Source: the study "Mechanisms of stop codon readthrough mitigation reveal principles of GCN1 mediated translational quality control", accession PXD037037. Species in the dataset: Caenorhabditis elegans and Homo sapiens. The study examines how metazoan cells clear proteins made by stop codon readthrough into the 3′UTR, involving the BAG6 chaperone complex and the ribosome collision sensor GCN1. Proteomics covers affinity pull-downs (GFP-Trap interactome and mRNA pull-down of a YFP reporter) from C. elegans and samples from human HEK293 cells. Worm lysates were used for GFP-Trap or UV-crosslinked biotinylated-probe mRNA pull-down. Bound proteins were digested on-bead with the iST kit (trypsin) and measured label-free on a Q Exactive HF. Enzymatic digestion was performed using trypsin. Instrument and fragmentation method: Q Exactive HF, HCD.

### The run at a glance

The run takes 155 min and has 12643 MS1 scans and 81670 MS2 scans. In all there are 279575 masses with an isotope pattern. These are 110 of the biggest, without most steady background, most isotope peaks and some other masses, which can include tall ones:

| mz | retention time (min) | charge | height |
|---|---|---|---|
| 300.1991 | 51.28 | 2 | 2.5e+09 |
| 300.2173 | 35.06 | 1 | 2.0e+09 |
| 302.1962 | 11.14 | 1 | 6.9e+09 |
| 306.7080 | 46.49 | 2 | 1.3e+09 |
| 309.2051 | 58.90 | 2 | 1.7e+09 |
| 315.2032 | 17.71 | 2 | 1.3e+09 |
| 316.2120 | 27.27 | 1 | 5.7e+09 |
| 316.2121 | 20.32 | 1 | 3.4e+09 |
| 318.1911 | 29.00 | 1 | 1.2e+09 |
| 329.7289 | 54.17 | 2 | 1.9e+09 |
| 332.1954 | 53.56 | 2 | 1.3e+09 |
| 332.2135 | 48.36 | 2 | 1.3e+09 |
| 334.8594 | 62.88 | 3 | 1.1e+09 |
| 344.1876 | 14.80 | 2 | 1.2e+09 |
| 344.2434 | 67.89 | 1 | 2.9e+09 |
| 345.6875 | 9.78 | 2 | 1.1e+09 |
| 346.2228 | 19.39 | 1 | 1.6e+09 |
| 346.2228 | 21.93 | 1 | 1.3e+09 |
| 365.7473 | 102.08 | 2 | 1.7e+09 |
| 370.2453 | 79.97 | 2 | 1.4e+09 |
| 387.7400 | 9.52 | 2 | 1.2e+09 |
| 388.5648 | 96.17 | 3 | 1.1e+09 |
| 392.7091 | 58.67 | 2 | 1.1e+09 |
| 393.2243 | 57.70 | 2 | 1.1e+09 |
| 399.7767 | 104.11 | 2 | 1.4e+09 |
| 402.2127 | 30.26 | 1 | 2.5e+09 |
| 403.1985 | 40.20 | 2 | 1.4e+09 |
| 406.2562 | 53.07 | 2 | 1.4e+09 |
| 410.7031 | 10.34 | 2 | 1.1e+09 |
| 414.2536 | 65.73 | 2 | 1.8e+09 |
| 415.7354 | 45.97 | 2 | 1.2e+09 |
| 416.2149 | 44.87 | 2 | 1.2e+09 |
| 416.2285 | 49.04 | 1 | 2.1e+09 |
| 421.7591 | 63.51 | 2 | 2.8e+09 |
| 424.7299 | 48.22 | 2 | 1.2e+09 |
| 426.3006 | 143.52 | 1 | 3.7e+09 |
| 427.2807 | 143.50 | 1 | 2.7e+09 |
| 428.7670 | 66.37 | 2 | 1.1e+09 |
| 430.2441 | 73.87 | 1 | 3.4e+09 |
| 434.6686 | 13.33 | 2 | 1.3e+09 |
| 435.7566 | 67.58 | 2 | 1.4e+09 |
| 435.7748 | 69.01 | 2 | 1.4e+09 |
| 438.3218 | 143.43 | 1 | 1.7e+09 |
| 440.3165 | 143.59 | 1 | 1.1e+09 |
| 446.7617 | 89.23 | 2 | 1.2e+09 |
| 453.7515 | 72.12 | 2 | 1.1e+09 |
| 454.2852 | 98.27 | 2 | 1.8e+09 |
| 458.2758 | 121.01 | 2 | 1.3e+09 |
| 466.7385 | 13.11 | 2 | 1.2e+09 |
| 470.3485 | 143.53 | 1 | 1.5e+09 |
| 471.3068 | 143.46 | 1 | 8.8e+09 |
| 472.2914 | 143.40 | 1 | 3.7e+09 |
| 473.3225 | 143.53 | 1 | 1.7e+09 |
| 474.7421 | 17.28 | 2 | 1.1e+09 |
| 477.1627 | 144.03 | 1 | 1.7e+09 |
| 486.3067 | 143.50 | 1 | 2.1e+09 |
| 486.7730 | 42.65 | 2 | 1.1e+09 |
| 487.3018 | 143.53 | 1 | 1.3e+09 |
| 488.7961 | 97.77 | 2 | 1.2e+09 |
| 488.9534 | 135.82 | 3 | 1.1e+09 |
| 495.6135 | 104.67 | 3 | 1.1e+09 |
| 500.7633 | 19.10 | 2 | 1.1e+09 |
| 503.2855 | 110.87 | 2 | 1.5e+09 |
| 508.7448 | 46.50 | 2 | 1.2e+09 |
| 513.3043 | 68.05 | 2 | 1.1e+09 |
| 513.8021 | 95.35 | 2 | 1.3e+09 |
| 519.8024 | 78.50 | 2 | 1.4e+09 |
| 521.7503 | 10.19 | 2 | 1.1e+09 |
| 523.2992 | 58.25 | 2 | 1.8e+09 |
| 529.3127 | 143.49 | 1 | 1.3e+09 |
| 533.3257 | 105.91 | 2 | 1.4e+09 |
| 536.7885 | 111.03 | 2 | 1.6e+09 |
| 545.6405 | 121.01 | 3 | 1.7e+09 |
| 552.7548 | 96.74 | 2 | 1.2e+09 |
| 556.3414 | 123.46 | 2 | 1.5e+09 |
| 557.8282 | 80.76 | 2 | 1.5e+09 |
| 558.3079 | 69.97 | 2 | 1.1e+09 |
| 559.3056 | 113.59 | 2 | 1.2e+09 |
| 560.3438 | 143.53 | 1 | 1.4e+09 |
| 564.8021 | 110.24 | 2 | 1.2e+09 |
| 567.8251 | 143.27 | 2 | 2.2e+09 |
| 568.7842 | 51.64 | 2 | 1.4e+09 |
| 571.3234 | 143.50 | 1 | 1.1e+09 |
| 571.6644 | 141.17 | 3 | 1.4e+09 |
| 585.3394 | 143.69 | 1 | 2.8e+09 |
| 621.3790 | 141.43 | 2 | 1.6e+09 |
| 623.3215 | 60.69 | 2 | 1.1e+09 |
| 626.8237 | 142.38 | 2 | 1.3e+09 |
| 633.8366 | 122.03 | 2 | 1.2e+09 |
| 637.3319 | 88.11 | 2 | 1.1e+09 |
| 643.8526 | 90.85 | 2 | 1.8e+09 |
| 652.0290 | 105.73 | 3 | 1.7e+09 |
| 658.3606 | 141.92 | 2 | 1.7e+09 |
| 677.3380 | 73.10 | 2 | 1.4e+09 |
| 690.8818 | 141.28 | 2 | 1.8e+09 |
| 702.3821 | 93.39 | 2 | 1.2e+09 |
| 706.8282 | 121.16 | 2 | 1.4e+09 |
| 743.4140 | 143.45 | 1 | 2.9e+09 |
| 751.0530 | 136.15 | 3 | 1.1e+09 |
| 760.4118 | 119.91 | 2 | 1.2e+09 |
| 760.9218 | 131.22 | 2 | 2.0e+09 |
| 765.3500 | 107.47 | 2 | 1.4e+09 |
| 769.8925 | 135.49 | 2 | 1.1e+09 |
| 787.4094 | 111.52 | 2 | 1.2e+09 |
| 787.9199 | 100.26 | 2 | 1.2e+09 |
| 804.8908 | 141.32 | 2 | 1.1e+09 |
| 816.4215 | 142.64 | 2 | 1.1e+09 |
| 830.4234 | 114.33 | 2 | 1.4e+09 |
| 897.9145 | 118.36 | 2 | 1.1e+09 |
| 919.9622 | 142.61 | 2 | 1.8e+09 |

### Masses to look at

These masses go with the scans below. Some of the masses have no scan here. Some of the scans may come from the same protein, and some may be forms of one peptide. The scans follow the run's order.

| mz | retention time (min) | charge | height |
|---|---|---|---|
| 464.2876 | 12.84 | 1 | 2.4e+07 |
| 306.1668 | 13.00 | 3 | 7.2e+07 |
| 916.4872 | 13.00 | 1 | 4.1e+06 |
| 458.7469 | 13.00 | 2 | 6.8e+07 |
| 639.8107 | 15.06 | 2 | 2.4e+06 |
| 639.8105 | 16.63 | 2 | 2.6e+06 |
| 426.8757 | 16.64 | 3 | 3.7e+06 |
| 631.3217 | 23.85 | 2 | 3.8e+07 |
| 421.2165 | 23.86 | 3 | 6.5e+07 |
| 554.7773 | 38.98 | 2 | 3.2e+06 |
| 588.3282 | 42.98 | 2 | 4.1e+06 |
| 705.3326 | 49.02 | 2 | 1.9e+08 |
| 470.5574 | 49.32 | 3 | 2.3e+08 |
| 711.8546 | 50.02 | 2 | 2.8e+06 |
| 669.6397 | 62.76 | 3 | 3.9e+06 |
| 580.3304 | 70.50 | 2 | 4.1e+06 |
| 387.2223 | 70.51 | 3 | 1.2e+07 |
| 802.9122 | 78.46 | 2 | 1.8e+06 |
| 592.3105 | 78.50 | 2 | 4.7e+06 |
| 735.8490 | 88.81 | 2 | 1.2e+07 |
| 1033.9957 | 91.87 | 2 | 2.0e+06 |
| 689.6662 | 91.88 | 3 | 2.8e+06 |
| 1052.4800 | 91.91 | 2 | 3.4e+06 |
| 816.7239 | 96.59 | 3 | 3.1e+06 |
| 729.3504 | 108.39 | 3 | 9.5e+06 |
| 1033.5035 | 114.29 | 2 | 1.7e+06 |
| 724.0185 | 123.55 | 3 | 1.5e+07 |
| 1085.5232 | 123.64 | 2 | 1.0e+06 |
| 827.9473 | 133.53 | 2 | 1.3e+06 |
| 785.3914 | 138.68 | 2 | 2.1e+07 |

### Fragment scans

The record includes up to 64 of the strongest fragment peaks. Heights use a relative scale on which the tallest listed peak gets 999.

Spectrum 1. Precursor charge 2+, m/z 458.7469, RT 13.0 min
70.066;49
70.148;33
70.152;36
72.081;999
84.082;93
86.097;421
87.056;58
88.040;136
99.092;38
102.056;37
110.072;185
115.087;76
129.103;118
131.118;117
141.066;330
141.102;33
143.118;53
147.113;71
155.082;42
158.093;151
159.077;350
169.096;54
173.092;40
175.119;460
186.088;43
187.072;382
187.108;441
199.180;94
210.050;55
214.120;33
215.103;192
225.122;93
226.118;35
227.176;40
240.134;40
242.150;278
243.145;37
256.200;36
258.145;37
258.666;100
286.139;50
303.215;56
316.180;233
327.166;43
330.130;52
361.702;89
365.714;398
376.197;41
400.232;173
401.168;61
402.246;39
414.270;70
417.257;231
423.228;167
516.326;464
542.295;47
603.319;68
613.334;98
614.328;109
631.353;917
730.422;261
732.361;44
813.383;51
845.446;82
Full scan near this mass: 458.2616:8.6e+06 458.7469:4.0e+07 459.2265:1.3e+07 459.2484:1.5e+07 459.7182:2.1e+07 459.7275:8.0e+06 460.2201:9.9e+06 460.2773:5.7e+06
Peak annotations:
y1: 175.12
y2: 303.22
y3: 417.26
y4: 516.33
y4²⁺: 258.67
y5: 631.35
y5²⁺: 316.18
y6: 730.42
y6²⁺: 365.71
y7: 845.45
y7²⁺: 423.23
b2: 187.07
b3: 286.14
b4: 401.17
y1-NH3: 158.09
y3-NH3: 400.23
y5-NH3: 614.33
a2: 159.08
a3: 258.15
internal-DV-CO: 187.11
internal-VN: 214.12
internal-DV: 215.10
internal-NK: 243.15
internal-DVD: 330.13
V immonium: 72.08
K-NH3 immonium: 84.08
N immonium: 87.06
D immonium: 88.04
Sequences that fit:
- ADVDVNKR, confident
Protein: Small ribosomal subunit protein uS13 (rps-18, O18240)

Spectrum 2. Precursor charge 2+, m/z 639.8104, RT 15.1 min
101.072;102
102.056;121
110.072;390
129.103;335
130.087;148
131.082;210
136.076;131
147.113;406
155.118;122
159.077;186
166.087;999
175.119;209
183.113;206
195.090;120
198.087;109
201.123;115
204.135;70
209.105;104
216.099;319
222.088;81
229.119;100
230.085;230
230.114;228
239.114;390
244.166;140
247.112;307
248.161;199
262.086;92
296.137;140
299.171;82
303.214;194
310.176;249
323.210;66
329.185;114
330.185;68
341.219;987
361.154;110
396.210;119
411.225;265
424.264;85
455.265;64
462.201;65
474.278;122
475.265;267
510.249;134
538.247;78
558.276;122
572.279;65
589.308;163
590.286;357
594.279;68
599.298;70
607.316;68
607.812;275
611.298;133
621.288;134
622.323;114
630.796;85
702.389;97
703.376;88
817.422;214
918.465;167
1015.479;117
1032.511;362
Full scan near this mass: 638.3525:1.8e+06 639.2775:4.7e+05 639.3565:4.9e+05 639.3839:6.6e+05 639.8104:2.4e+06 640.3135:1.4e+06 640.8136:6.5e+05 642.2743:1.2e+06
Peak annotations:
y1: 147.11
y2: 303.21
y4: 475.27
y5: 590.29
y6: 703.38
y7: 817.42
y8: 918.47
y9: 1032.51
b2: 247.11
b3: 361.15
b4: 462.20
y1-H2O: 129.10
y1-NH3: 130.09
y5-H2O: 572.28
y9-NH3: 1015.48
b2-CH4SO: 183.11
precursor-CH4SO²⁺: 607.81
precursor-H2O²⁺: 630.80
internal-TNI: 329.19
Sequences that fit:
- VM[Oxidation]NTNIDGN[Deamidated]RK, possible
- VM[Oxidation]NTN[Deamidated]IDGNRK, possible
Protein: Small ribosomal subunit protein uS13 (rps-18, O18240)

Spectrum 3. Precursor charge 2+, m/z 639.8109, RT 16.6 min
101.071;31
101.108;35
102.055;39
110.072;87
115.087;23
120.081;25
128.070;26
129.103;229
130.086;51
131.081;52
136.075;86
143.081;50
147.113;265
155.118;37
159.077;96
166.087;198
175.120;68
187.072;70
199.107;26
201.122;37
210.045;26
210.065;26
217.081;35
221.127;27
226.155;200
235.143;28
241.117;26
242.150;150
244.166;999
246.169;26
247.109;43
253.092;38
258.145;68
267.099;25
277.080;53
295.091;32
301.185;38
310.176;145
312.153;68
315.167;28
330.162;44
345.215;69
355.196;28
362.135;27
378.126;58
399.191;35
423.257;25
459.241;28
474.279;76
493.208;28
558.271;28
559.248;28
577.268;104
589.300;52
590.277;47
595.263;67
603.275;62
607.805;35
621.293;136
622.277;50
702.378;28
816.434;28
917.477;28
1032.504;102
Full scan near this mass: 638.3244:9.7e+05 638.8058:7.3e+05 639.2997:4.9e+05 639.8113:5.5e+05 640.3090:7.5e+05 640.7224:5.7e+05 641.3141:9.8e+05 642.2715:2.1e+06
Peak annotations:
y1: 147.11
y4: 474.28
y5: 589.30
y6: 702.38
y7: 816.43
y8: 917.48
y8²⁺: 459.24
y9: 1032.50
y10²⁺: 590.28
b2: 247.11
b3: 362.14
y1-H2O: 129.10
y1-NH3: 130.09
y10-CH4SO²⁺: 558.27
precursor-CH4SO²⁺: 607.81
K immonium: 101.11
Sequences that fit:
- VM[Oxidation]N[Deamidated]TNIDGNRK, confident
Protein: Small ribosomal subunit protein uS13 (rps-18, O18240)

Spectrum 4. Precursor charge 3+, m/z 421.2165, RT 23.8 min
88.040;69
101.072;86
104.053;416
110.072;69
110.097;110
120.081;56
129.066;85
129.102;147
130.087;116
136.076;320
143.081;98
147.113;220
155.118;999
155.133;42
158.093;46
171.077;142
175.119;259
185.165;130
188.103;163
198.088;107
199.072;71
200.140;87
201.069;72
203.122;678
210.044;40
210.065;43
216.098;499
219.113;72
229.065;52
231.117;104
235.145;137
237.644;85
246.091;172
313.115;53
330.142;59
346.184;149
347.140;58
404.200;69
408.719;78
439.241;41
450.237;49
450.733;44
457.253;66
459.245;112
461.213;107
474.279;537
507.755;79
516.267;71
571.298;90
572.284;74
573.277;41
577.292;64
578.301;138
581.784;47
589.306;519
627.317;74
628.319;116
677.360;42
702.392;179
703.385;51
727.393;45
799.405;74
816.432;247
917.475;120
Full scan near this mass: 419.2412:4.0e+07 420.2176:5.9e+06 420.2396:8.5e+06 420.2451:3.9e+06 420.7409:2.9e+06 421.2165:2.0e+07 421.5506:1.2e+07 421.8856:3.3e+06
Against scan 3, this peptide measures about 16.98 Da lighter. The peaks in common include scan 3's y1, y4, y5, y6, y7, y8 and y8²⁺. Moved by the same mass, divided by the ion's charge: that scan's y10²⁺ to 581.78.
Peak annotations:
y1: 147.11
y4: 474.28
y4²⁺: 237.64
y5: 589.31
y6: 702.39
y7: 816.43
y7²⁺: 408.72
y8: 917.48
y8²⁺: 459.25
y9²⁺: 516.27
y10²⁺: 581.78
b2: 231.12
y1-H2O: 129.10
y1-NH3: 130.09
y4-NH3: 457.25
y5-H2O: 571.30
y5-NH3: 572.28
y7-NH3: 799.41
y8-H2O²⁺: 450.24
y8-NH3²⁺: 450.73
y9-NH3²⁺: 507.76
y10-NH3²⁺: 573.28
a2: 203.12
internal-NT-CO: 188.10
internal-NT-H2O: 198.09
internal-NT: 216.10
internal-MN: 246.09
internal-NTN: 330.14
internal-MNT: 347.14
D immonium: 88.04
M immonium: 104.05
Sequences that fit:
- VMNTNIDGNRK, confident
Protein: Small ribosomal subunit protein uS13 (rps-18, O18240)

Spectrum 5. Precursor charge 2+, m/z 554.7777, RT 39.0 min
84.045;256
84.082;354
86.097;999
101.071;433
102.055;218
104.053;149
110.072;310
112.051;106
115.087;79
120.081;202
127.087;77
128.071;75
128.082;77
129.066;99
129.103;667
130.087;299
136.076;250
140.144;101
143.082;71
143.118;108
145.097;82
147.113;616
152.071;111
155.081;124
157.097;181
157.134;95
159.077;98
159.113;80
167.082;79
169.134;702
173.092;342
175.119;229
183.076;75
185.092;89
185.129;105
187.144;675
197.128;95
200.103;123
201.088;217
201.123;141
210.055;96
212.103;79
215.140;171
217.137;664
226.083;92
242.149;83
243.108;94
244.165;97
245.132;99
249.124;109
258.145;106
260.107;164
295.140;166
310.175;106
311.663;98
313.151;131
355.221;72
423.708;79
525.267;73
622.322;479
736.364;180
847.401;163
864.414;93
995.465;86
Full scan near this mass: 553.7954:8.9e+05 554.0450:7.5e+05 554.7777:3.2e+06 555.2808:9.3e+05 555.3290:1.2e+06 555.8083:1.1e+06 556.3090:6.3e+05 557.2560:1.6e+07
Peak annotations:
y1: 147.11
y2: 310.18
y4: 525.27
y5: 622.32
y5²⁺: 311.66
y6: 736.36
y7: 864.41
y8: 995.47
b2: 245.13
y1-H2O: 129.10
y1-NH3: 130.09
y7-NH3: 847.40
y7-H2O²⁺: 423.71
a2: 217.14
internal-PSQ-H2O: 295.14
internal-PSQ: 313.15
Q-NH3 immonium: 84.05
K-NH3 immonium: 84.08
L/I immonium: 86.10
Q immonium: 101.07
M immonium: 104.05
Y immonium: 136.08
Sequences that fit:
- IMQNPSQYK, confident
Protein: Small ribosomal subunit protein uS13 (rps-18, O18240)

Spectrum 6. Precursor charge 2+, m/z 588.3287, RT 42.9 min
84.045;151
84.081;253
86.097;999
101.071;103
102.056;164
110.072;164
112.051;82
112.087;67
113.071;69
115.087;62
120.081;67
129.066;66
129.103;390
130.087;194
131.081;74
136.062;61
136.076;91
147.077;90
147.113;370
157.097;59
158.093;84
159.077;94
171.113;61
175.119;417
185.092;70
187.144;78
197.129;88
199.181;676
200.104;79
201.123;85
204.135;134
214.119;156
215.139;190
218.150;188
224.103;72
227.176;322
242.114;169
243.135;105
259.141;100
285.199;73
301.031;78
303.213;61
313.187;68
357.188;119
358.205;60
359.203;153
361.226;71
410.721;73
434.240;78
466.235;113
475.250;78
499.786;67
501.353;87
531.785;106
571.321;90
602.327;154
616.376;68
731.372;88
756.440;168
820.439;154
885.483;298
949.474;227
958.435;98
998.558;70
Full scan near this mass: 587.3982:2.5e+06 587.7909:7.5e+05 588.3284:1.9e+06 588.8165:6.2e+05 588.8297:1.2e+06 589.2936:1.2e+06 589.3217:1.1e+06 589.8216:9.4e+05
Peak annotations:
y1: 147.11
y2: 303.21
y4: 501.35
y5: 616.38
y7: 820.44
y7²⁺: 410.72
y8: 949.47
y8²⁺: 475.25
y9²⁺: 531.79
b2: 227.18
y1-H2O: 129.10
y1-NH3: 130.09
y7-CH4SO: 756.44
y8-CH4SO: 885.48
y8-H2O²⁺: 466.24
y9-CH4SO: 998.56
y9-CH4SO²⁺: 499.79
a2: 199.18
E-H2O immonium: 84.05
K-NH3 immonium: 84.08
L/I immonium: 86.10
E immonium: 102.06
R-NH3 immonium: 112.09
Sequences that fit:
- ILEGM[Oxidation]DVVRK, confident
Protein: Peptidyl-prolyl cis-trans isomerase 5 (cyn-5, P52013)

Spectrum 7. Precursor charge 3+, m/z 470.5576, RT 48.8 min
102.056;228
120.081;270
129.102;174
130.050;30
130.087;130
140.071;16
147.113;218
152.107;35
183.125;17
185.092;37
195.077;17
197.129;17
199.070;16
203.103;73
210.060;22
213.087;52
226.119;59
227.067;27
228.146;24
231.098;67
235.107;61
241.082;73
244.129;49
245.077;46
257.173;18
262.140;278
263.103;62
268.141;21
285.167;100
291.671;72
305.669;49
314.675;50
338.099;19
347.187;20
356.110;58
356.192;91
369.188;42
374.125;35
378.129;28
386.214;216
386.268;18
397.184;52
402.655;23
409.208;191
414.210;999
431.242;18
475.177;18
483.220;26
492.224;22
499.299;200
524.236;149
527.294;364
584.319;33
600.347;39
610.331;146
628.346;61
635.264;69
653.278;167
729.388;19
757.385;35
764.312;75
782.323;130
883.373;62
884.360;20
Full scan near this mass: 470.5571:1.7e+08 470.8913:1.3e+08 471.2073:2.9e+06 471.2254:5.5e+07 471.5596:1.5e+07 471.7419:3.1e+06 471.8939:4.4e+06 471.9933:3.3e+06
Peak annotations:
y1: 147.11
y2: 262.14
y3: 409.21
y4: 524.24
y5: 653.28
y6: 782.32
y7: 883.37
b2: 228.15
b3: 285.17
b4: 414.21
b5: 527.29
b6: 628.35
b6²⁺: 314.68
b7: 757.39
y1-H2O: 129.10
y1-NH3: 130.09
y2-H2O: 244.13
y5-H2O: 635.26
y6-H2O: 764.31
b3-NH3: 268.14
b4-NH3: 397.18
b6-H2O: 610.33
b6-H2O²⁺: 305.67
b9-H2O²⁺: 492.22
a3: 257.17
a4: 386.21
a5: 499.30
a6: 600.35
a7: 729.39
internal-TE-CO: 203.10
internal-TE-H2O: 213.09
internal-ED-H2O: 227.07
internal-TE: 231.10
internal-DF-CO: 235.11
internal-ED: 245.08
internal-DF: 263.10
internal-DFD: 378.13
E immonium: 102.06
F immonium: 120.08
Sequences that fit:
- RAGELTEEDFDK, confident
Protein: Small ribosomal subunit protein uS13 (rps-18, O18240)

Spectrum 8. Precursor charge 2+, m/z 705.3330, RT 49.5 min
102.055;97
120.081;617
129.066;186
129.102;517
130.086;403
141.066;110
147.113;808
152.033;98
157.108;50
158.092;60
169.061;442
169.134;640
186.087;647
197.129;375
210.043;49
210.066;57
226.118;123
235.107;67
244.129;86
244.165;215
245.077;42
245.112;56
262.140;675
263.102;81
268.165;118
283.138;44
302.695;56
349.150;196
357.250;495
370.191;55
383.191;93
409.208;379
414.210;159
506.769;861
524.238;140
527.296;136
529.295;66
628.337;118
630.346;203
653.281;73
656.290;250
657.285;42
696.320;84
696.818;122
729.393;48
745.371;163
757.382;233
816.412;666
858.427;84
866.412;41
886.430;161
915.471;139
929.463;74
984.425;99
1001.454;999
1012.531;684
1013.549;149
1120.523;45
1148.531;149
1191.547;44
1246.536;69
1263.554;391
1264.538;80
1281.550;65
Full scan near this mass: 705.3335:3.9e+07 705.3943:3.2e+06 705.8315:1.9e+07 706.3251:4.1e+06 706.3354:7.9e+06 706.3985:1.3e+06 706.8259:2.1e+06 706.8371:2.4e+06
The same neutral mass as scan 7, in a different charge state. Recurring here: scan 7's b5, b6, b7, y1, y2, y3, y4 and y5.
Peak annotations:
y1: 147.11
y2: 262.14
y3: 409.21
y4: 524.24
y5: 653.28
b4: 414.21
b5: 527.30
b6: 628.34
b7: 757.38
b8: 886.43
b9: 1001.45
b10: 1148.53
b11: 1263.55
y1-H2O: 129.10
y1-NH3: 130.09
y2-H2O: 244.13
y2-NH3: 245.11
b7-H2O²⁺: 370.19
b9-NH3: 984.43
b11-NH3: 1246.54
a7: 729.39
a8: 858.43
a10: 1120.52
precursor-H2O²⁺: 696.32
precursor-NH3²⁺: 696.82
internal-AG: 129.07
internal-DF-CO: 235.11
internal-ED: 245.08
internal-DF: 263.10
E immonium: 102.06
F immonium: 120.08
Sequences that fit:
- RAGELTEEDFDK, confident
Protein: Small ribosomal subunit protein uS13 (rps-18, O18240)

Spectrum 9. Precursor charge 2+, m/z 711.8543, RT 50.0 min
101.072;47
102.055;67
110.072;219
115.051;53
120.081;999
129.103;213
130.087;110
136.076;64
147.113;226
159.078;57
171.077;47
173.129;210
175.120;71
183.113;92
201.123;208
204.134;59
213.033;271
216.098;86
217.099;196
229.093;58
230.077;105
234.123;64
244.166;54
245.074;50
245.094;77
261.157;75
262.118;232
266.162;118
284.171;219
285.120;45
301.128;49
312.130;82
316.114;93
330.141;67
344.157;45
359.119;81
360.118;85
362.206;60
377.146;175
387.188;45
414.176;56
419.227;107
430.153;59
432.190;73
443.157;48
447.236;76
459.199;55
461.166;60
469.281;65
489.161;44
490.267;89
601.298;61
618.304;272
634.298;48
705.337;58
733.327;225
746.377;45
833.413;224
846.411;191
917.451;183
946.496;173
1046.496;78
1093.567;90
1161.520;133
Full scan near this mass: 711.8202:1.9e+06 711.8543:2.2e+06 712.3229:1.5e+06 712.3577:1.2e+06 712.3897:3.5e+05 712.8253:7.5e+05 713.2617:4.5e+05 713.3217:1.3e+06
Peak annotations:
y1: 147.11
y2: 261.16
y3: 362.21
y4: 419.23
y5: 490.27
y7: 746.38
y8: 833.41
y9: 946.50
y10: 1093.57
b2: 115.05
b3: 229.09
b4: 330.14
y1-H2O: 129.10
y1-NH3: 130.09
y6-NH3: 601.30
b4-H2O: 312.13
b5-H2O: 459.20
internal-SQQ: 344.16
Q immonium: 101.07
F immonium: 120.08
Sequences that fit:
- GGNTFLSQQAGTNK, confident
Protein: Calponin-like protein clik-2 (clik-2, Q09936)
Looks chimeric with: FNDEALDGNYHK (2+, m/z 711.82): b2 262.12, y2 284.17, b3 377.15, y3 447.24, y5 618.30, y6 733.33, y7 846.41, y8 917.45, y9 1046.50, y10 1161.52

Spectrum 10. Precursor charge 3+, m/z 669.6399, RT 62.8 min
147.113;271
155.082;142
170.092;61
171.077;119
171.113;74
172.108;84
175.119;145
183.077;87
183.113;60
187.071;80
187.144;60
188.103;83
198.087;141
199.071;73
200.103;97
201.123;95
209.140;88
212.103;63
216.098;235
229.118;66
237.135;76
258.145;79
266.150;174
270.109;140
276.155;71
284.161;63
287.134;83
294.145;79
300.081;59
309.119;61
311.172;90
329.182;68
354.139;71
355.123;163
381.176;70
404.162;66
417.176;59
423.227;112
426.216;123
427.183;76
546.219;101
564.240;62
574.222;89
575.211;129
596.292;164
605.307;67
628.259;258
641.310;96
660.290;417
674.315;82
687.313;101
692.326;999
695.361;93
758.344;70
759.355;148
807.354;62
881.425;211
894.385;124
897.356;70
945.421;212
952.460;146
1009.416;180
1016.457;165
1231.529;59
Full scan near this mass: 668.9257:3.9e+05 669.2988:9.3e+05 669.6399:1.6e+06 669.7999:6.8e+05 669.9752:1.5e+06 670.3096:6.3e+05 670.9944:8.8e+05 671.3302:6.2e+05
Peak annotations:
y1: 175.12
y4: 426.22
y5²⁺: 287.13
y6: 660.29
y7: 759.36
y9: 945.42
y10: 1016.46
b2: 200.10
y6-CH4SO: 596.29
y7-CH4SO: 695.36
y9-CH4SO: 881.43
y10-CH4SO: 952.46
y11-NH3²⁺: 564.24
b2-NH3: 183.08
b4-H2O: 354.14
b4-NH3: 355.12
b6-H2O: 574.22
b6-NH3: 575.21
b7-H2O: 687.31
b8-H2O: 758.34
a2: 172.11
Sequences that fit:
- QAGDYGLASQAGEVSM[Oxidation]GGHR, probable
Protein: Calponin-like protein clik-2 (clik-2, Q09936)
Looks chimeric with: QSLDSDPGDFEK (2+, m/z 669.30): y1 147.11, b2 216.10, y2 276.16, b3 329.18, y6 692.33, y7 807.35, y8 894.39, y9 1009.42

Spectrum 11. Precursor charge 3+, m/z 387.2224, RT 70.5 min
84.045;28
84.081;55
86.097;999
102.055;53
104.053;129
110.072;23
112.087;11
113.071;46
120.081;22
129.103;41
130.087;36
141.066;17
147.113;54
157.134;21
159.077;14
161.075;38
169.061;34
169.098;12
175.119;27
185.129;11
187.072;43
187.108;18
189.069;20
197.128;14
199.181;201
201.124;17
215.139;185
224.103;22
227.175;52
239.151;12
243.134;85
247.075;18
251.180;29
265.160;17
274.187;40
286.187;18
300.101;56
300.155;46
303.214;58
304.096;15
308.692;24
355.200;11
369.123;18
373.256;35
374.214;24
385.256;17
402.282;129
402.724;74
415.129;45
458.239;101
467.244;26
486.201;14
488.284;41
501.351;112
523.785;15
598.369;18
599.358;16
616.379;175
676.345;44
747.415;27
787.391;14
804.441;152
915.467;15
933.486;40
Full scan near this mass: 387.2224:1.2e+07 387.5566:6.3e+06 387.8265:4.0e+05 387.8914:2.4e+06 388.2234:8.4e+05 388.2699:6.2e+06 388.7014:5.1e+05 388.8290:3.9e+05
Relative to scan 6, this peptide measures about 16.00 Da lighter. Shared peaks include that scan's b2, y1, y2, y4 and y5. Moved by the same mass, divided by the ion's charge: scan 6's y7 to 804.44, y7²⁺ to 402.72, y8 to 933.49, y8²⁺ to 467.24, y9²⁺ to 523.79.
Peak annotations:
y1: 147.11
y2: 303.21
y3: 402.28
y4: 501.35
y4²⁺: 251.18
y5: 616.38
y5²⁺: 308.69
y6: 747.42
y6²⁺: 374.21
y7: 804.44
y7²⁺: 402.72
y8: 933.49
y8²⁺: 467.24
y9²⁺: 523.79
b2: 227.18
y1-H2O: 129.10
y1-NH3: 130.09
y2-NH3: 286.19
y3-NH3: 385.26
y5-H2O: 598.37
y5-NH3: 599.36
y8-H2O: 915.47
y8-H2O²⁺: 458.24
a2: 199.18
internal-EG-CO: 159.08
internal-GM-CO: 161.08
internal-EG-H2O: 169.06
internal-EG: 187.07
internal-GM: 189.07
internal-LE-CO: 215.14
internal-LE: 243.13
internal-MD: 247.08
internal-LEG: 300.16
internal-GMD: 304.10
E-H2O immonium: 84.05
K-NH3 immonium: 84.08
L/I immonium: 86.10
E immonium: 102.06
M immonium: 104.05
R-NH3 immonium: 112.09
Sequences that fit:
- ILEGMDVVRK, confident
Protein: Peptidyl-prolyl cis-trans isomerase 5 (cyn-5, P52013)

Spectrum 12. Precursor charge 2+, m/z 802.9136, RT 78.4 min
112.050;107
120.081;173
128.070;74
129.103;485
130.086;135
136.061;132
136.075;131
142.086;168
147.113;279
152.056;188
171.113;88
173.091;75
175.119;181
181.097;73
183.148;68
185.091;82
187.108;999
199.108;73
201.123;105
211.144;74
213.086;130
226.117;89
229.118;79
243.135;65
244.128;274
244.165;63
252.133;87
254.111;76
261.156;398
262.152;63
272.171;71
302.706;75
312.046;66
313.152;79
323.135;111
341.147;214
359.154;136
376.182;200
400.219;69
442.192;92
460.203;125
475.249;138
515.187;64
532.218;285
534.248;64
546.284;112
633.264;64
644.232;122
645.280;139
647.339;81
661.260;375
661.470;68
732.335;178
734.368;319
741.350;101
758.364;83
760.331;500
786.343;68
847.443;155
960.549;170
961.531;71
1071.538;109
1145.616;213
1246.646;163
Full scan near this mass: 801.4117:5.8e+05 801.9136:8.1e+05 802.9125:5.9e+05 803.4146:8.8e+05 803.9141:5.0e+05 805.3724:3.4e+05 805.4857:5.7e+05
Peak annotations:
y1: 147.11
y2: 261.16
y3: 376.18
y4: 475.25
y5: 546.28
y6: 647.34
y7: 734.37
y8: 847.44
y9: 960.55
y11: 1145.62
y12: 1246.65
b3: 359.15
b4: 460.20
b6: 645.28
b7: 758.36
y1-H2O: 129.10
y1-NH3: 130.09
y2-NH3: 244.13
b3-H2O: 341.15
b4-H2O: 442.19
b7-NH3: 741.35
internal-TGQL: 400.22
Sequences that fit:
- DGK[Carboxymethyl]TGQLLSTAVDNK, likely
Protein: Small ribosomal subunit protein uS13 (rps-18, O18240), if the peptide is right

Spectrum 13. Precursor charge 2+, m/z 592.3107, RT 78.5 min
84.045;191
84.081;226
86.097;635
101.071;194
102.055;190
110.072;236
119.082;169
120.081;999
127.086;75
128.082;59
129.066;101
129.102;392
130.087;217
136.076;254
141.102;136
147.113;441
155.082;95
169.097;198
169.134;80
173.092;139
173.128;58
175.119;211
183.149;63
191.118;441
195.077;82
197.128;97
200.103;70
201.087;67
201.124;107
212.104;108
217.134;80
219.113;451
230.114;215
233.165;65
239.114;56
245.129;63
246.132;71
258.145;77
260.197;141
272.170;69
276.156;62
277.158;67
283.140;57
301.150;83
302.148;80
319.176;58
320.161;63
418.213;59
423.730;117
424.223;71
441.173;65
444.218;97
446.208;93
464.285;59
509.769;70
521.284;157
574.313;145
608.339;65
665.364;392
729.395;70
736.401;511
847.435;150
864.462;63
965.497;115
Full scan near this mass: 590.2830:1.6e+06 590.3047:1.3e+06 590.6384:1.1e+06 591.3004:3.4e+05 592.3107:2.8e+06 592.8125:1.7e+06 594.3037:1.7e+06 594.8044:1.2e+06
Peak annotations:
y1: 147.11
y2: 260.20
y4: 464.29
y6: 608.34
y7: 665.36
y8: 736.40
y9: 864.46
y10: 965.50
b2: 219.11
b3: 320.16
y1-H2O: 129.10
y1-NH3: 130.09
y9-NH3: 847.44
y9-H2O²⁺: 423.73
y9-NH3²⁺: 424.22
y11-H2O²⁺: 509.77
b3-H2O: 302.15
a2: 191.12
internal-AG: 129.07
internal-AT-H2O: 155.08
internal-AT: 173.09
internal-QA: 200.10
internal-TQ-H2O: 212.10
internal-TQ: 230.11
internal-ATQ-H2O: 283.14
internal-ATQ: 301.15
Q-NH3 immonium: 84.05
K-NH3 immonium: 84.08
L/I immonium: 86.10
Q immonium: 101.07
F immonium: 120.08
Sequences that fit:
- FATQAGSGGFLK, confident
Protein: Calponin-like protein clik-2 (clik-2, Q09936)

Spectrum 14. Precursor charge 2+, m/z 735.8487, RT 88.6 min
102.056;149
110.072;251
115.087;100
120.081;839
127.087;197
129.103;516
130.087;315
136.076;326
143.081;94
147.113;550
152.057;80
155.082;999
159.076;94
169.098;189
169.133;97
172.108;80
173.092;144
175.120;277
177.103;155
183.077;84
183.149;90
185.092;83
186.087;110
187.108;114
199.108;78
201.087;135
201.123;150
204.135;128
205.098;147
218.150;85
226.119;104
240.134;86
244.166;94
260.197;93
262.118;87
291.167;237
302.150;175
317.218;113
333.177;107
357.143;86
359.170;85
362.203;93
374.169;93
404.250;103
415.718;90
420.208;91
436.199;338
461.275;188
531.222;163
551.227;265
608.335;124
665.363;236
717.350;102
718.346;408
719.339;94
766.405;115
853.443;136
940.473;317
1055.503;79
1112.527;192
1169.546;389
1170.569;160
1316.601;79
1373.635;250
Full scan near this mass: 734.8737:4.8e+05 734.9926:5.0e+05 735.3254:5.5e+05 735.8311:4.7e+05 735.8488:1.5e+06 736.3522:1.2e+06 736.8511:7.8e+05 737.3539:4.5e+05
Peak annotations:
y1: 147.11
y2: 260.20
y3: 317.22
y4: 404.25
y5: 461.28
y6: 608.34
y7: 665.36
y8: 766.41
y9: 853.44
y10: 940.47
y11: 1055.50
y12: 1112.53
y13: 1169.55
y14: 1316.60
y15: 1373.64
b2: 155.08
b3: 302.15
b4: 359.17
b6: 531.22
y1-H2O: 129.10
y1-NH3: 130.09
a2: 127.09
internal-TG: 159.08
internal-GF-CO: 177.10
internal-GF: 205.10
internal-GFG: 262.12
F immonium: 120.08
Sequences that fit:
- PGFGGDSSTGFGSGLK, confident
Protein: ATP-dependent RNA helicase glh-4 (glh-4, O76743)

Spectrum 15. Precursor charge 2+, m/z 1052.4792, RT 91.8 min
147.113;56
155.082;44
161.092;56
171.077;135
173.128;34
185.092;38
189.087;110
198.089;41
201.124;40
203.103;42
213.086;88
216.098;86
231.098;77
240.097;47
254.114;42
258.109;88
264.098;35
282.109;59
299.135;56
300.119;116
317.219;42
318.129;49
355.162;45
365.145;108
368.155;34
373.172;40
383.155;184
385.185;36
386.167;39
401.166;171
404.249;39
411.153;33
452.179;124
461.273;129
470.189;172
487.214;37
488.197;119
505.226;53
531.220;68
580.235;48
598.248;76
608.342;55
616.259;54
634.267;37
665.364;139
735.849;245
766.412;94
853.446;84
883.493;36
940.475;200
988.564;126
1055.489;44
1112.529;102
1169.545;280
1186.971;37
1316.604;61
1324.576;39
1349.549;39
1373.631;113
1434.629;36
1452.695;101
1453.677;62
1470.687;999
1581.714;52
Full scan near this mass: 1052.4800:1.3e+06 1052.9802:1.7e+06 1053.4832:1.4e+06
Compared with scan 14, the neutral mass is about 633.26 Da heavier. Shared peaks include that scan's y8, y9, y10, y11, y12, y13, y14 and y15.
Peak annotations:
y1: 147.11
y3: 317.22
y4: 404.25
y5: 461.27
y6: 608.34
y7: 665.36
y8: 766.41
y9: 853.45
y10: 940.48
y11: 1055.49
y12: 1112.53
y13: 1169.55
y14: 1316.60
y15: 1373.63
y16: 1470.69
y16²⁺: 735.85
b2: 231.10
b3: 318.13
b6: 634.27
y16-NH3: 1453.68
y17-NH3: 1581.71
b2-H2O: 213.09
b3-H2O: 300.12
b4-H2O: 401.17
b5-H2O: 488.20
b6-H2O: 616.26
a2: 203.10
internal-PG: 155.08
internal-TS-CO: 161.09
internal-TS-H2O: 171.08
internal-TS: 189.09
internal-SQ-H2O: 198.09
internal-SQ: 216.10
internal-PGFGGD: 531.22
Sequences that fit:
- ETSTSQPGFGGDSSTGFGSGLK, confident
Protein: ATP-dependent RNA helicase glh-4 (glh-4, O76743)

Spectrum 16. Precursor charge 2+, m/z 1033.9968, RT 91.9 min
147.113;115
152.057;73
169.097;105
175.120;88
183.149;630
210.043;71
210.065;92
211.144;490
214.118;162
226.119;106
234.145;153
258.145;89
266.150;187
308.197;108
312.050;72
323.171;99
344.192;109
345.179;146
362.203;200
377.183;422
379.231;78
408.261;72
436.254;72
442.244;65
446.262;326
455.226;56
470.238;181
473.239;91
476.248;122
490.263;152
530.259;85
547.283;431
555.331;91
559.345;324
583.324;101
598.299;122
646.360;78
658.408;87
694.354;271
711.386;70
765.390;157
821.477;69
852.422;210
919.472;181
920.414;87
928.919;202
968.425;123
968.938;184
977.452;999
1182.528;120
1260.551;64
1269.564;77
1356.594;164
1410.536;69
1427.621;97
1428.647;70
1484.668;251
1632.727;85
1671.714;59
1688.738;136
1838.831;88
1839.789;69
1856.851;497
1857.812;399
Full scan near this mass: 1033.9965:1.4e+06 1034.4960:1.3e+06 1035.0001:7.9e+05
Peak annotations:
y1: 147.11
y2: 234.15
y3: 362.20
y4: 490.26
y5: 547.28
y6: 694.35
y7: 765.39
y8: 852.42
y11: 1182.53
y12: 1269.56
y13: 1356.59
y14: 1427.62
y15: 1484.67
y17: 1688.74
y19: 1856.85
y19²⁺: 928.92
y20²⁺: 977.45
b2: 211.14
b3: 308.20
b4: 379.23
b5: 436.25
b6: 583.32
b8: 711.39
y3-H2O: 344.19
y3-NH3: 345.18
y4-NH3: 473.24
y5-NH3: 530.26
y17-NH3: 1671.71
y19-H2O: 1838.83
y19-NH3: 1839.79
y19-NH3²⁺: 920.41
y20-NH3²⁺: 968.94
a2: 183.15
a5: 408.26
a6: 555.33
internal-PA: 169.10
internal-PAG: 226.12
internal-PPA: 266.15
internal-PPAG: 323.17
internal-PPAGF: 470.24
Sequences that fit:
- LPPAGFGASSSNESAFGQQSK, confident
Protein: ATP-dependent RNA helicase glh-4 (glh-4, O76743)

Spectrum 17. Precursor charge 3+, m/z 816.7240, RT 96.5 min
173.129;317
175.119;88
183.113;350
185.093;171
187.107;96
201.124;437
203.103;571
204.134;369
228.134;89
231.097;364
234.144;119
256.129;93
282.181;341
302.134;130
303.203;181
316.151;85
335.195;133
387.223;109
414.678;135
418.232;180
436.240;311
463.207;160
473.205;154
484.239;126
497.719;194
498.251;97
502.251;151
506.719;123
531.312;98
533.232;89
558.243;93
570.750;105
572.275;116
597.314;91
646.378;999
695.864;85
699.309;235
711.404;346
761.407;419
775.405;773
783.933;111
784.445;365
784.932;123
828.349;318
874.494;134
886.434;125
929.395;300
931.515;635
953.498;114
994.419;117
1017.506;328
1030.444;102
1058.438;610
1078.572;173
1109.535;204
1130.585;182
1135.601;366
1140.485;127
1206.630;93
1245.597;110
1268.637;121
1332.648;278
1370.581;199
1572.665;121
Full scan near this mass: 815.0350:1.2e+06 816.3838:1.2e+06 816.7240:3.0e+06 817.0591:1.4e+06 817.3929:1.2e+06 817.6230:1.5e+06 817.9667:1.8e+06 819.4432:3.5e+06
Peak annotations:
y2: 234.14
y3: 335.20
y4: 436.24
y6: 646.38
y7: 761.41
y8: 874.49
y9: 931.52
y10: 1078.57
y11: 1135.60
y12: 1206.63
y14²⁺: 695.86
y21²⁺: 1109.54
b2: 231.10
b8: 929.40
b9: 1058.44
b13: 1370.58
y4-H2O: 418.23
y5-H2O: 531.31
a2: 203.10
a9: 1030.44
internal-PS: 185.09
internal-PSA: 256.13
internal-PERNSD: 699.31
Sequences that fit:
- TEPERNSDEPSAGFGIDPITTSK, confident
Protein: ATP-dependent RNA helicase glh-4 (glh-4, O76743)
Looks chimeric with: VTVSDINQPM[Oxidation]LDVGK (2+, m/z 816.42): b2 201.12, y2 204.13, y3 303.20, b4 387.22, b5 502.25, y7 775.41, y9 1017.51, y10 1130.59, y12 1332.65

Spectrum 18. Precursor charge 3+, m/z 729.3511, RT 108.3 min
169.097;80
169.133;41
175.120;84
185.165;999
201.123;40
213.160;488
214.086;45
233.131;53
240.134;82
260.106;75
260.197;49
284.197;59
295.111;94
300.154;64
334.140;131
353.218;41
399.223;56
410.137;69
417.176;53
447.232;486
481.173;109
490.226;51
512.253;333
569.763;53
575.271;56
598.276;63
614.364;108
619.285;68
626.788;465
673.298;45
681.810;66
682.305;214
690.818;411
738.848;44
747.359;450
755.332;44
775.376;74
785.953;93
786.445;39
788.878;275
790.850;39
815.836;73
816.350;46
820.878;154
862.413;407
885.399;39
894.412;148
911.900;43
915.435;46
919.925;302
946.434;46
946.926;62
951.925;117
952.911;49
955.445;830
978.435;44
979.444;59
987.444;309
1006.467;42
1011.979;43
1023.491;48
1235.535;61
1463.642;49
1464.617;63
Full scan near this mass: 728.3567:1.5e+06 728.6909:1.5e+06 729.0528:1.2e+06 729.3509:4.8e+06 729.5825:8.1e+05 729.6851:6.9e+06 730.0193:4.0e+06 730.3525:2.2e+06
Peak annotations:
y1: 175.12
y5: 447.23
y7: 619.29
y8: 775.38
y10: 1023.49
y10²⁺: 512.25
y11²⁺: 569.76
y12²⁺: 598.28
y13²⁺: 626.79
y14²⁺: 690.82
y15²⁺: 747.36
y16²⁺: 820.88
y17²⁺: 894.41
y18²⁺: 951.93
y19²⁺: 987.44
b2: 213.16
b3: 284.20
b4: 399.22
b20²⁺: 1006.47
y13-NH3: 1235.54
y14-H2O²⁺: 681.81
y14-NH3²⁺: 682.31
y15-NH3²⁺: 738.85
y16-CH4SO²⁺: 788.88
y17-CH4SO²⁺: 862.41
y17-H2O²⁺: 885.40
y18-CH4SO²⁺: 919.93
y19-CH4SO²⁺: 955.45
y19-H2O²⁺: 978.44
a2: 185.17
internal-FM[Oxidation]: 295.11
internal-IAD: 300.15
internal-ADF: 334.14
internal-DFM[Oxidation]: 410.14
internal-ADFM[Oxidation]: 481.17
Sequences that fit:
- VIADFM[Oxidation]IQGGDFTRGDGTGGR, confident
Protein: Peptidyl-prolyl cis-trans isomerase 5 (cyn-5, P52013)

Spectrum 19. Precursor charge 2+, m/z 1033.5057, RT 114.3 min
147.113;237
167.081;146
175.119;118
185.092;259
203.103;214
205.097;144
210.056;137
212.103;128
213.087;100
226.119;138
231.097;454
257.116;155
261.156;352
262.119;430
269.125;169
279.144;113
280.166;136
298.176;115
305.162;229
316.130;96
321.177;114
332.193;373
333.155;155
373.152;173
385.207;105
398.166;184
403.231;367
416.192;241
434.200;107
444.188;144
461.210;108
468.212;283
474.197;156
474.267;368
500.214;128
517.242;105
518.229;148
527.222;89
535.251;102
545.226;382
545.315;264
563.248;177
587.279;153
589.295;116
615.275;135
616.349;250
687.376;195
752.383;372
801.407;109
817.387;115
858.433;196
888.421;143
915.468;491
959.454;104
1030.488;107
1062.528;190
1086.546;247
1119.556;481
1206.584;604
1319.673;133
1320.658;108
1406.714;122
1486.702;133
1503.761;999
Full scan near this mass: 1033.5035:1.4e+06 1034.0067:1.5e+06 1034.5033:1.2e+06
Peak annotations:
y1: 147.11
y2: 261.16
y3: 332.19
y4: 403.23
y5: 474.27
y6: 545.32
y7: 616.35
y8: 687.38
y10: 858.43
y11: 915.47
y12: 1062.53
y13: 1119.56
y14: 1206.58
y15: 1319.67
y16: 1406.71
y17: 1503.76
y17²⁺: 752.38
b2: 231.10
b6: 563.25
b2-H2O: 213.09
b5-H2O: 474.20
b6-H2O: 545.23
a2: 203.10
a6: 535.25
internal-PS-H2O: 167.08
internal-PS: 185.09
internal-FG: 205.10
internal-GAP: 226.12
internal-FGG: 262.12
internal-PSL-H2O: 280.17
internal-PSL: 298.18
internal-FGGA: 333.16
internal-PSLS: 385.21
internal-PSLSGF: 589.30
Sequences that fit:
- TEFGGAPSLSGFGGNAAAAAANK, confident
Protein: ATP-dependent RNA helicase glh-4 (glh-4, O76743)

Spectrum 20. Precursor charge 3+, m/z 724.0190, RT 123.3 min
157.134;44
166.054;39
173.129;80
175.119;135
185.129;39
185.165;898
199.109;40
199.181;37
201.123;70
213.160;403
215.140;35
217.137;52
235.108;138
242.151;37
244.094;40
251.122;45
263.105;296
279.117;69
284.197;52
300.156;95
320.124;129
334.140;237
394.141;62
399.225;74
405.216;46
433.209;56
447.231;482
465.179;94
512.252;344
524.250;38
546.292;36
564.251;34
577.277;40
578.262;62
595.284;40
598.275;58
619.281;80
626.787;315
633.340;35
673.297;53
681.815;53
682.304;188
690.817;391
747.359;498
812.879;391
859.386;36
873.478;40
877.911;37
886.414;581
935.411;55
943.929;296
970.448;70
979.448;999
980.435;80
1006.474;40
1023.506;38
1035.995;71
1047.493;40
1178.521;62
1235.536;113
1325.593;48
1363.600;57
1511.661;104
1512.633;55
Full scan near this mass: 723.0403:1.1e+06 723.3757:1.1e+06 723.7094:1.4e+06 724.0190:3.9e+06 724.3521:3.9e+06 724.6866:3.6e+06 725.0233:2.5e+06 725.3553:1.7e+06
Against scan 18, this peptide measures about 16.00 Da lighter. Shared peaks include that scan's y5, y7, y10, y10²⁺, y12²⁺, y13²⁺, y14²⁺ and y15²⁺. Moved by the same mass, divided by the ion's charge: that scan's y16²⁺ to 812.88, y17²⁺ to 886.41, y18²⁺ to 943.93, y19²⁺ to 979.45.
Peak annotations:
y1: 175.12
y5: 447.23
y7: 619.28
y10: 1023.51
y10²⁺: 512.25
y12²⁺: 598.28
y13²⁺: 626.79
y14²⁺: 690.82
y15²⁺: 747.36
y16²⁺: 812.88
y17²⁺: 886.41
y18²⁺: 943.93
y19²⁺: 979.45
y20²⁺: 1036.00
b2: 213.16
b3: 284.20
b4: 399.23
b5: 546.29
y10-NH3: 1006.47
y12-NH3: 1178.52
y13-NH3: 1235.54
y14-NH3: 1363.60
y14-H2O²⁺: 681.82
y14-NH3²⁺: 682.30
y18-NH3²⁺: 935.41
y19-H2O²⁺: 970.45
a2: 185.17
internal-IA-CO: 157.13
internal-IA: 185.13
internal-DF-CO: 235.11
internal-IQ: 242.15
internal-FM-CO: 251.12
internal-DF: 263.11
internal-FM: 279.12
internal-IAD: 300.16
internal-GDF: 320.12
internal-ADF: 334.14
internal-DFM: 394.14
internal-ADFM: 465.18
Sequences that fit:
- VIADFMIQGGDFTRGDGTGGR, confident
Protein: Peptidyl-prolyl cis-trans isomerase 5 (cyn-5, P52013)

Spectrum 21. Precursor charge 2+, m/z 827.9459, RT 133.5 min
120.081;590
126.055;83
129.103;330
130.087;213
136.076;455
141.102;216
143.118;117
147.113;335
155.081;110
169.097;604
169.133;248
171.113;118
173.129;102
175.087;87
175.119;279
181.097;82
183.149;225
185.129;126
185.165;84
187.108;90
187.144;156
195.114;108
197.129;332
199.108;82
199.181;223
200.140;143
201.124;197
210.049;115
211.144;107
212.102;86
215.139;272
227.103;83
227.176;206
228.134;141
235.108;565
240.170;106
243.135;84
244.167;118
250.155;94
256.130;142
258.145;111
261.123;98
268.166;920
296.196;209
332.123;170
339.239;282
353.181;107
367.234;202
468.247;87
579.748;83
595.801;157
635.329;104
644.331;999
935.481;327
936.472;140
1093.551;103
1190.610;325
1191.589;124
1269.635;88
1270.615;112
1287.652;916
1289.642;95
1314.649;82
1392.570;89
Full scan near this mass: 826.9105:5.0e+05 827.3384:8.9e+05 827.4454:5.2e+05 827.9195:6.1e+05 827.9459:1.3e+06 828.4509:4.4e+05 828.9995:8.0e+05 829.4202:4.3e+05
Peak annotations:
y1: 175.12
y8: 935.48
y8²⁺: 468.25
y10: 1093.55
y11: 1190.61
y11²⁺: 595.80
y12: 1287.65
y12²⁺: 644.33
b2: 169.10
b3: 268.17
b4: 367.23
y12-H2O: 1269.64
y12-NH3: 1270.62
y12-H2O²⁺: 635.33
b3-H2O: 250.16
a2: 141.10
a3: 240.17
a4: 339.24
internal-PG: 155.08
internal-PV-CO: 169.13
internal-TP-CO: 171.11
internal-IS-CO: 173.13
internal-TP-H2O: 181.10
internal-PI-CO: 183.15
internal-PP: 195.11
internal-PV: 197.13
internal-TP: 199.11
internal-IS: 201.12
internal-PI: 211.14
internal-PGT: 256.13
internal-PVV: 296.20
internal-PPGT: 353.18
F immonium: 120.08
Sequences that fit:
- APVVPPGTPISNAFMR picked at isotope +1, probable
Protein: Inositol-3-phosphate synthase (inos-1, G5ED01)

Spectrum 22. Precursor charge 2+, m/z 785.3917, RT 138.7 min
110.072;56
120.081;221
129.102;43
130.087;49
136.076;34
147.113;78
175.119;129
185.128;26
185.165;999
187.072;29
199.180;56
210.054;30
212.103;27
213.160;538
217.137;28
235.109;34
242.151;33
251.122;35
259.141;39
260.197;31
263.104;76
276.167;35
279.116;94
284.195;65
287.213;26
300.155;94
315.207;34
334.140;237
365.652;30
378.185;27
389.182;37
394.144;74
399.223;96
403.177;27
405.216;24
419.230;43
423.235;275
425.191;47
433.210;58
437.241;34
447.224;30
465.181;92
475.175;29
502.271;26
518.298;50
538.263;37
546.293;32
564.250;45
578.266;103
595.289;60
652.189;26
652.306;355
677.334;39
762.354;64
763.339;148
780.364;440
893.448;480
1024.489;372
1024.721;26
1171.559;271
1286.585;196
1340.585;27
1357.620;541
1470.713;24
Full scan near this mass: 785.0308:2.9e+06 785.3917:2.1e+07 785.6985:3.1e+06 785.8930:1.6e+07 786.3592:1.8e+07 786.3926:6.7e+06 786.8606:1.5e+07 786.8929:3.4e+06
Relative to scan 20, this peptide measures about 600.27 Da lighter. The peaks in common include that scan's b2, b3, b4, b5 and y1. Moved by the same mass, divided by the ion's charge: scan 20's y10 to 423.24 (y3 here), y15²⁺ to 447.22 (y8²⁺ here).
Peak annotations:
y1: 175.12
y2: 276.17
y3: 423.24
y4: 538.26
y5: 595.29
y6: 652.31
y7: 780.36
y8: 893.45
y8²⁺: 447.22
y9: 1024.49
y10: 1171.56
y11: 1286.59
y12: 1357.62
y13: 1470.71
b2: 213.16
b3: 284.20
b4: 399.22
b5: 546.29
b6: 677.33
y2-NH3: 259.14
y7-H2O: 762.35
y7-NH3: 763.34
y12-NH3: 1340.59
a2: 185.17
a5: 518.30
internal-IA: 185.13
internal-AD: 187.07
internal-DF-CO: 235.11
internal-IQ: 242.15
internal-FM-CO: 251.12
internal-DF: 263.10
internal-FM: 279.12
internal-IAD: 300.16
internal-ADF: 334.14
internal-DFM: 394.14
internal-ADFM: 465.18
F immonium: 120.08
Sequences that fit:
- VIADFMIQGGDFTR, confident
Protein: Peptidyl-prolyl cis-trans isomerase 5 (cyn-5, P52013)

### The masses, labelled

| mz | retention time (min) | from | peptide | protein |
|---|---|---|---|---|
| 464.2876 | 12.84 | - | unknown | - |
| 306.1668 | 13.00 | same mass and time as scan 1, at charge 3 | ADVDVNKR | rps-18 |
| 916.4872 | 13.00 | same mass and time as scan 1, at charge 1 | ADVDVNKR | rps-18 |
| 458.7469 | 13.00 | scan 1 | ADVDVNKR | rps-18 |
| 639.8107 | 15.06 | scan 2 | VM[Oxidation]NTNIDGN[Deamidated]RK (site uncertain) | rps-18 |
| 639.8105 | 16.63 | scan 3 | VM[Oxidation]N[Deamidated]TNIDGNRK | rps-18 |
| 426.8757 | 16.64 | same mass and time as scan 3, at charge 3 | VM[Oxidation]N[Deamidated]TNIDGNRK | rps-18 |
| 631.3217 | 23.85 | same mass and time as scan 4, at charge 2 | VMNTNIDGNRK | rps-18 |
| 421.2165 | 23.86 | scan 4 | VMNTNIDGNRK | rps-18 |
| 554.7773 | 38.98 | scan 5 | IMQNPSQYK | rps-18 |
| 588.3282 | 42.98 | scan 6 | ILEGM[Oxidation]DVVRK | cyn-5 |
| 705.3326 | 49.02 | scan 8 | RAGELTEEDFDK | rps-18 |
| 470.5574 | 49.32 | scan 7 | RAGELTEEDFDK | rps-18 |
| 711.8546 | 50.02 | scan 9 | GGNTFLSQQAGTNK | clik-2 |
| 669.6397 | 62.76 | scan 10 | QAGDYGLASQAGEVSM[Oxidation]GGHR | clik-2 |
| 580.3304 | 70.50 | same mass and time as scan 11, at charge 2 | ILEGMDVVRK | cyn-5 |
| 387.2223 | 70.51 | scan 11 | ILEGMDVVRK | cyn-5 |
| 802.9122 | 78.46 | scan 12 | DGK[Carboxymethyl]TGQLLSTAVDNK (uncertain) | rps-18, if the peptide is right |
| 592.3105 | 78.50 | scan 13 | FATQAGSGGFLK | clik-2 |
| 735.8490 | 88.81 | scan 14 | PGFGGDSSTGFGSGLK | glh-4 |
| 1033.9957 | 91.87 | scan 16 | LPPAGFGASSSNESAFGQQSK | glh-4 |
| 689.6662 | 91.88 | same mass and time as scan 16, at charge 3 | LPPAGFGASSSNESAFGQQSK | glh-4 |
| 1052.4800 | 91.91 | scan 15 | ETSTSQPGFGGDSSTGFGSGLK | glh-4 |
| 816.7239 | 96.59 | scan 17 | TEPERNSDEPSAGFGIDPITTSK | glh-4 |
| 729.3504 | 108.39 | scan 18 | VIADFM[Oxidation]IQGGDFTRGDGTGGR | cyn-5 |
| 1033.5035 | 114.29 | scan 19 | TEFGGAPSLSGFGGNAAAAAANK | glh-4 |
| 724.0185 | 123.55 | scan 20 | VIADFMIQGGDFTRGDGTGGR | cyn-5 |
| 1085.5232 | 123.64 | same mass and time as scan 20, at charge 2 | VIADFMIQGGDFTRGDGTGGR | cyn-5 |
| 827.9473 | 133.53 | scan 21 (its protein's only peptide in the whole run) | APVVPPGTPISNAFMR picked at isotope +1 | inos-1 (rests on one peptide) |
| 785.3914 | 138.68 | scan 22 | VIADFMIQGGDFTR | cyn-5 |

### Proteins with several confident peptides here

- Scans 1, 2, 3, 4, 5, 7 and 8: 4 peptides of Small ribosomal subunit protein uS13 (rps-18, O18240). These scans cover residues 15-25, 48-66 and 70-78 of its 154 residues. Scan 12 may belong here too.
- Scans 6, 11, 18, 20 and 22: 3 peptides of Peptidyl-prolyl cis-trans isomerase 5 (cyn-5, P52013). These scans cover residues 81-101 and 157-166 of its 204 residues.
- Scans 9, 10 and 13: 3 peptides of Calponin-like protein clik-2 (clik-2, Q09936). These scans cover residues 24-37, 122-141 and 218-229 of its 397 residues.
- Scans 14, 15, 16, 17 and 19: 5 peptides of ATP-dependent RNA helicase glh-4 (glh-4, O76743). These scans cover residues 42-64, 74-96, 252-273 and 457-477 of its 1156 residues.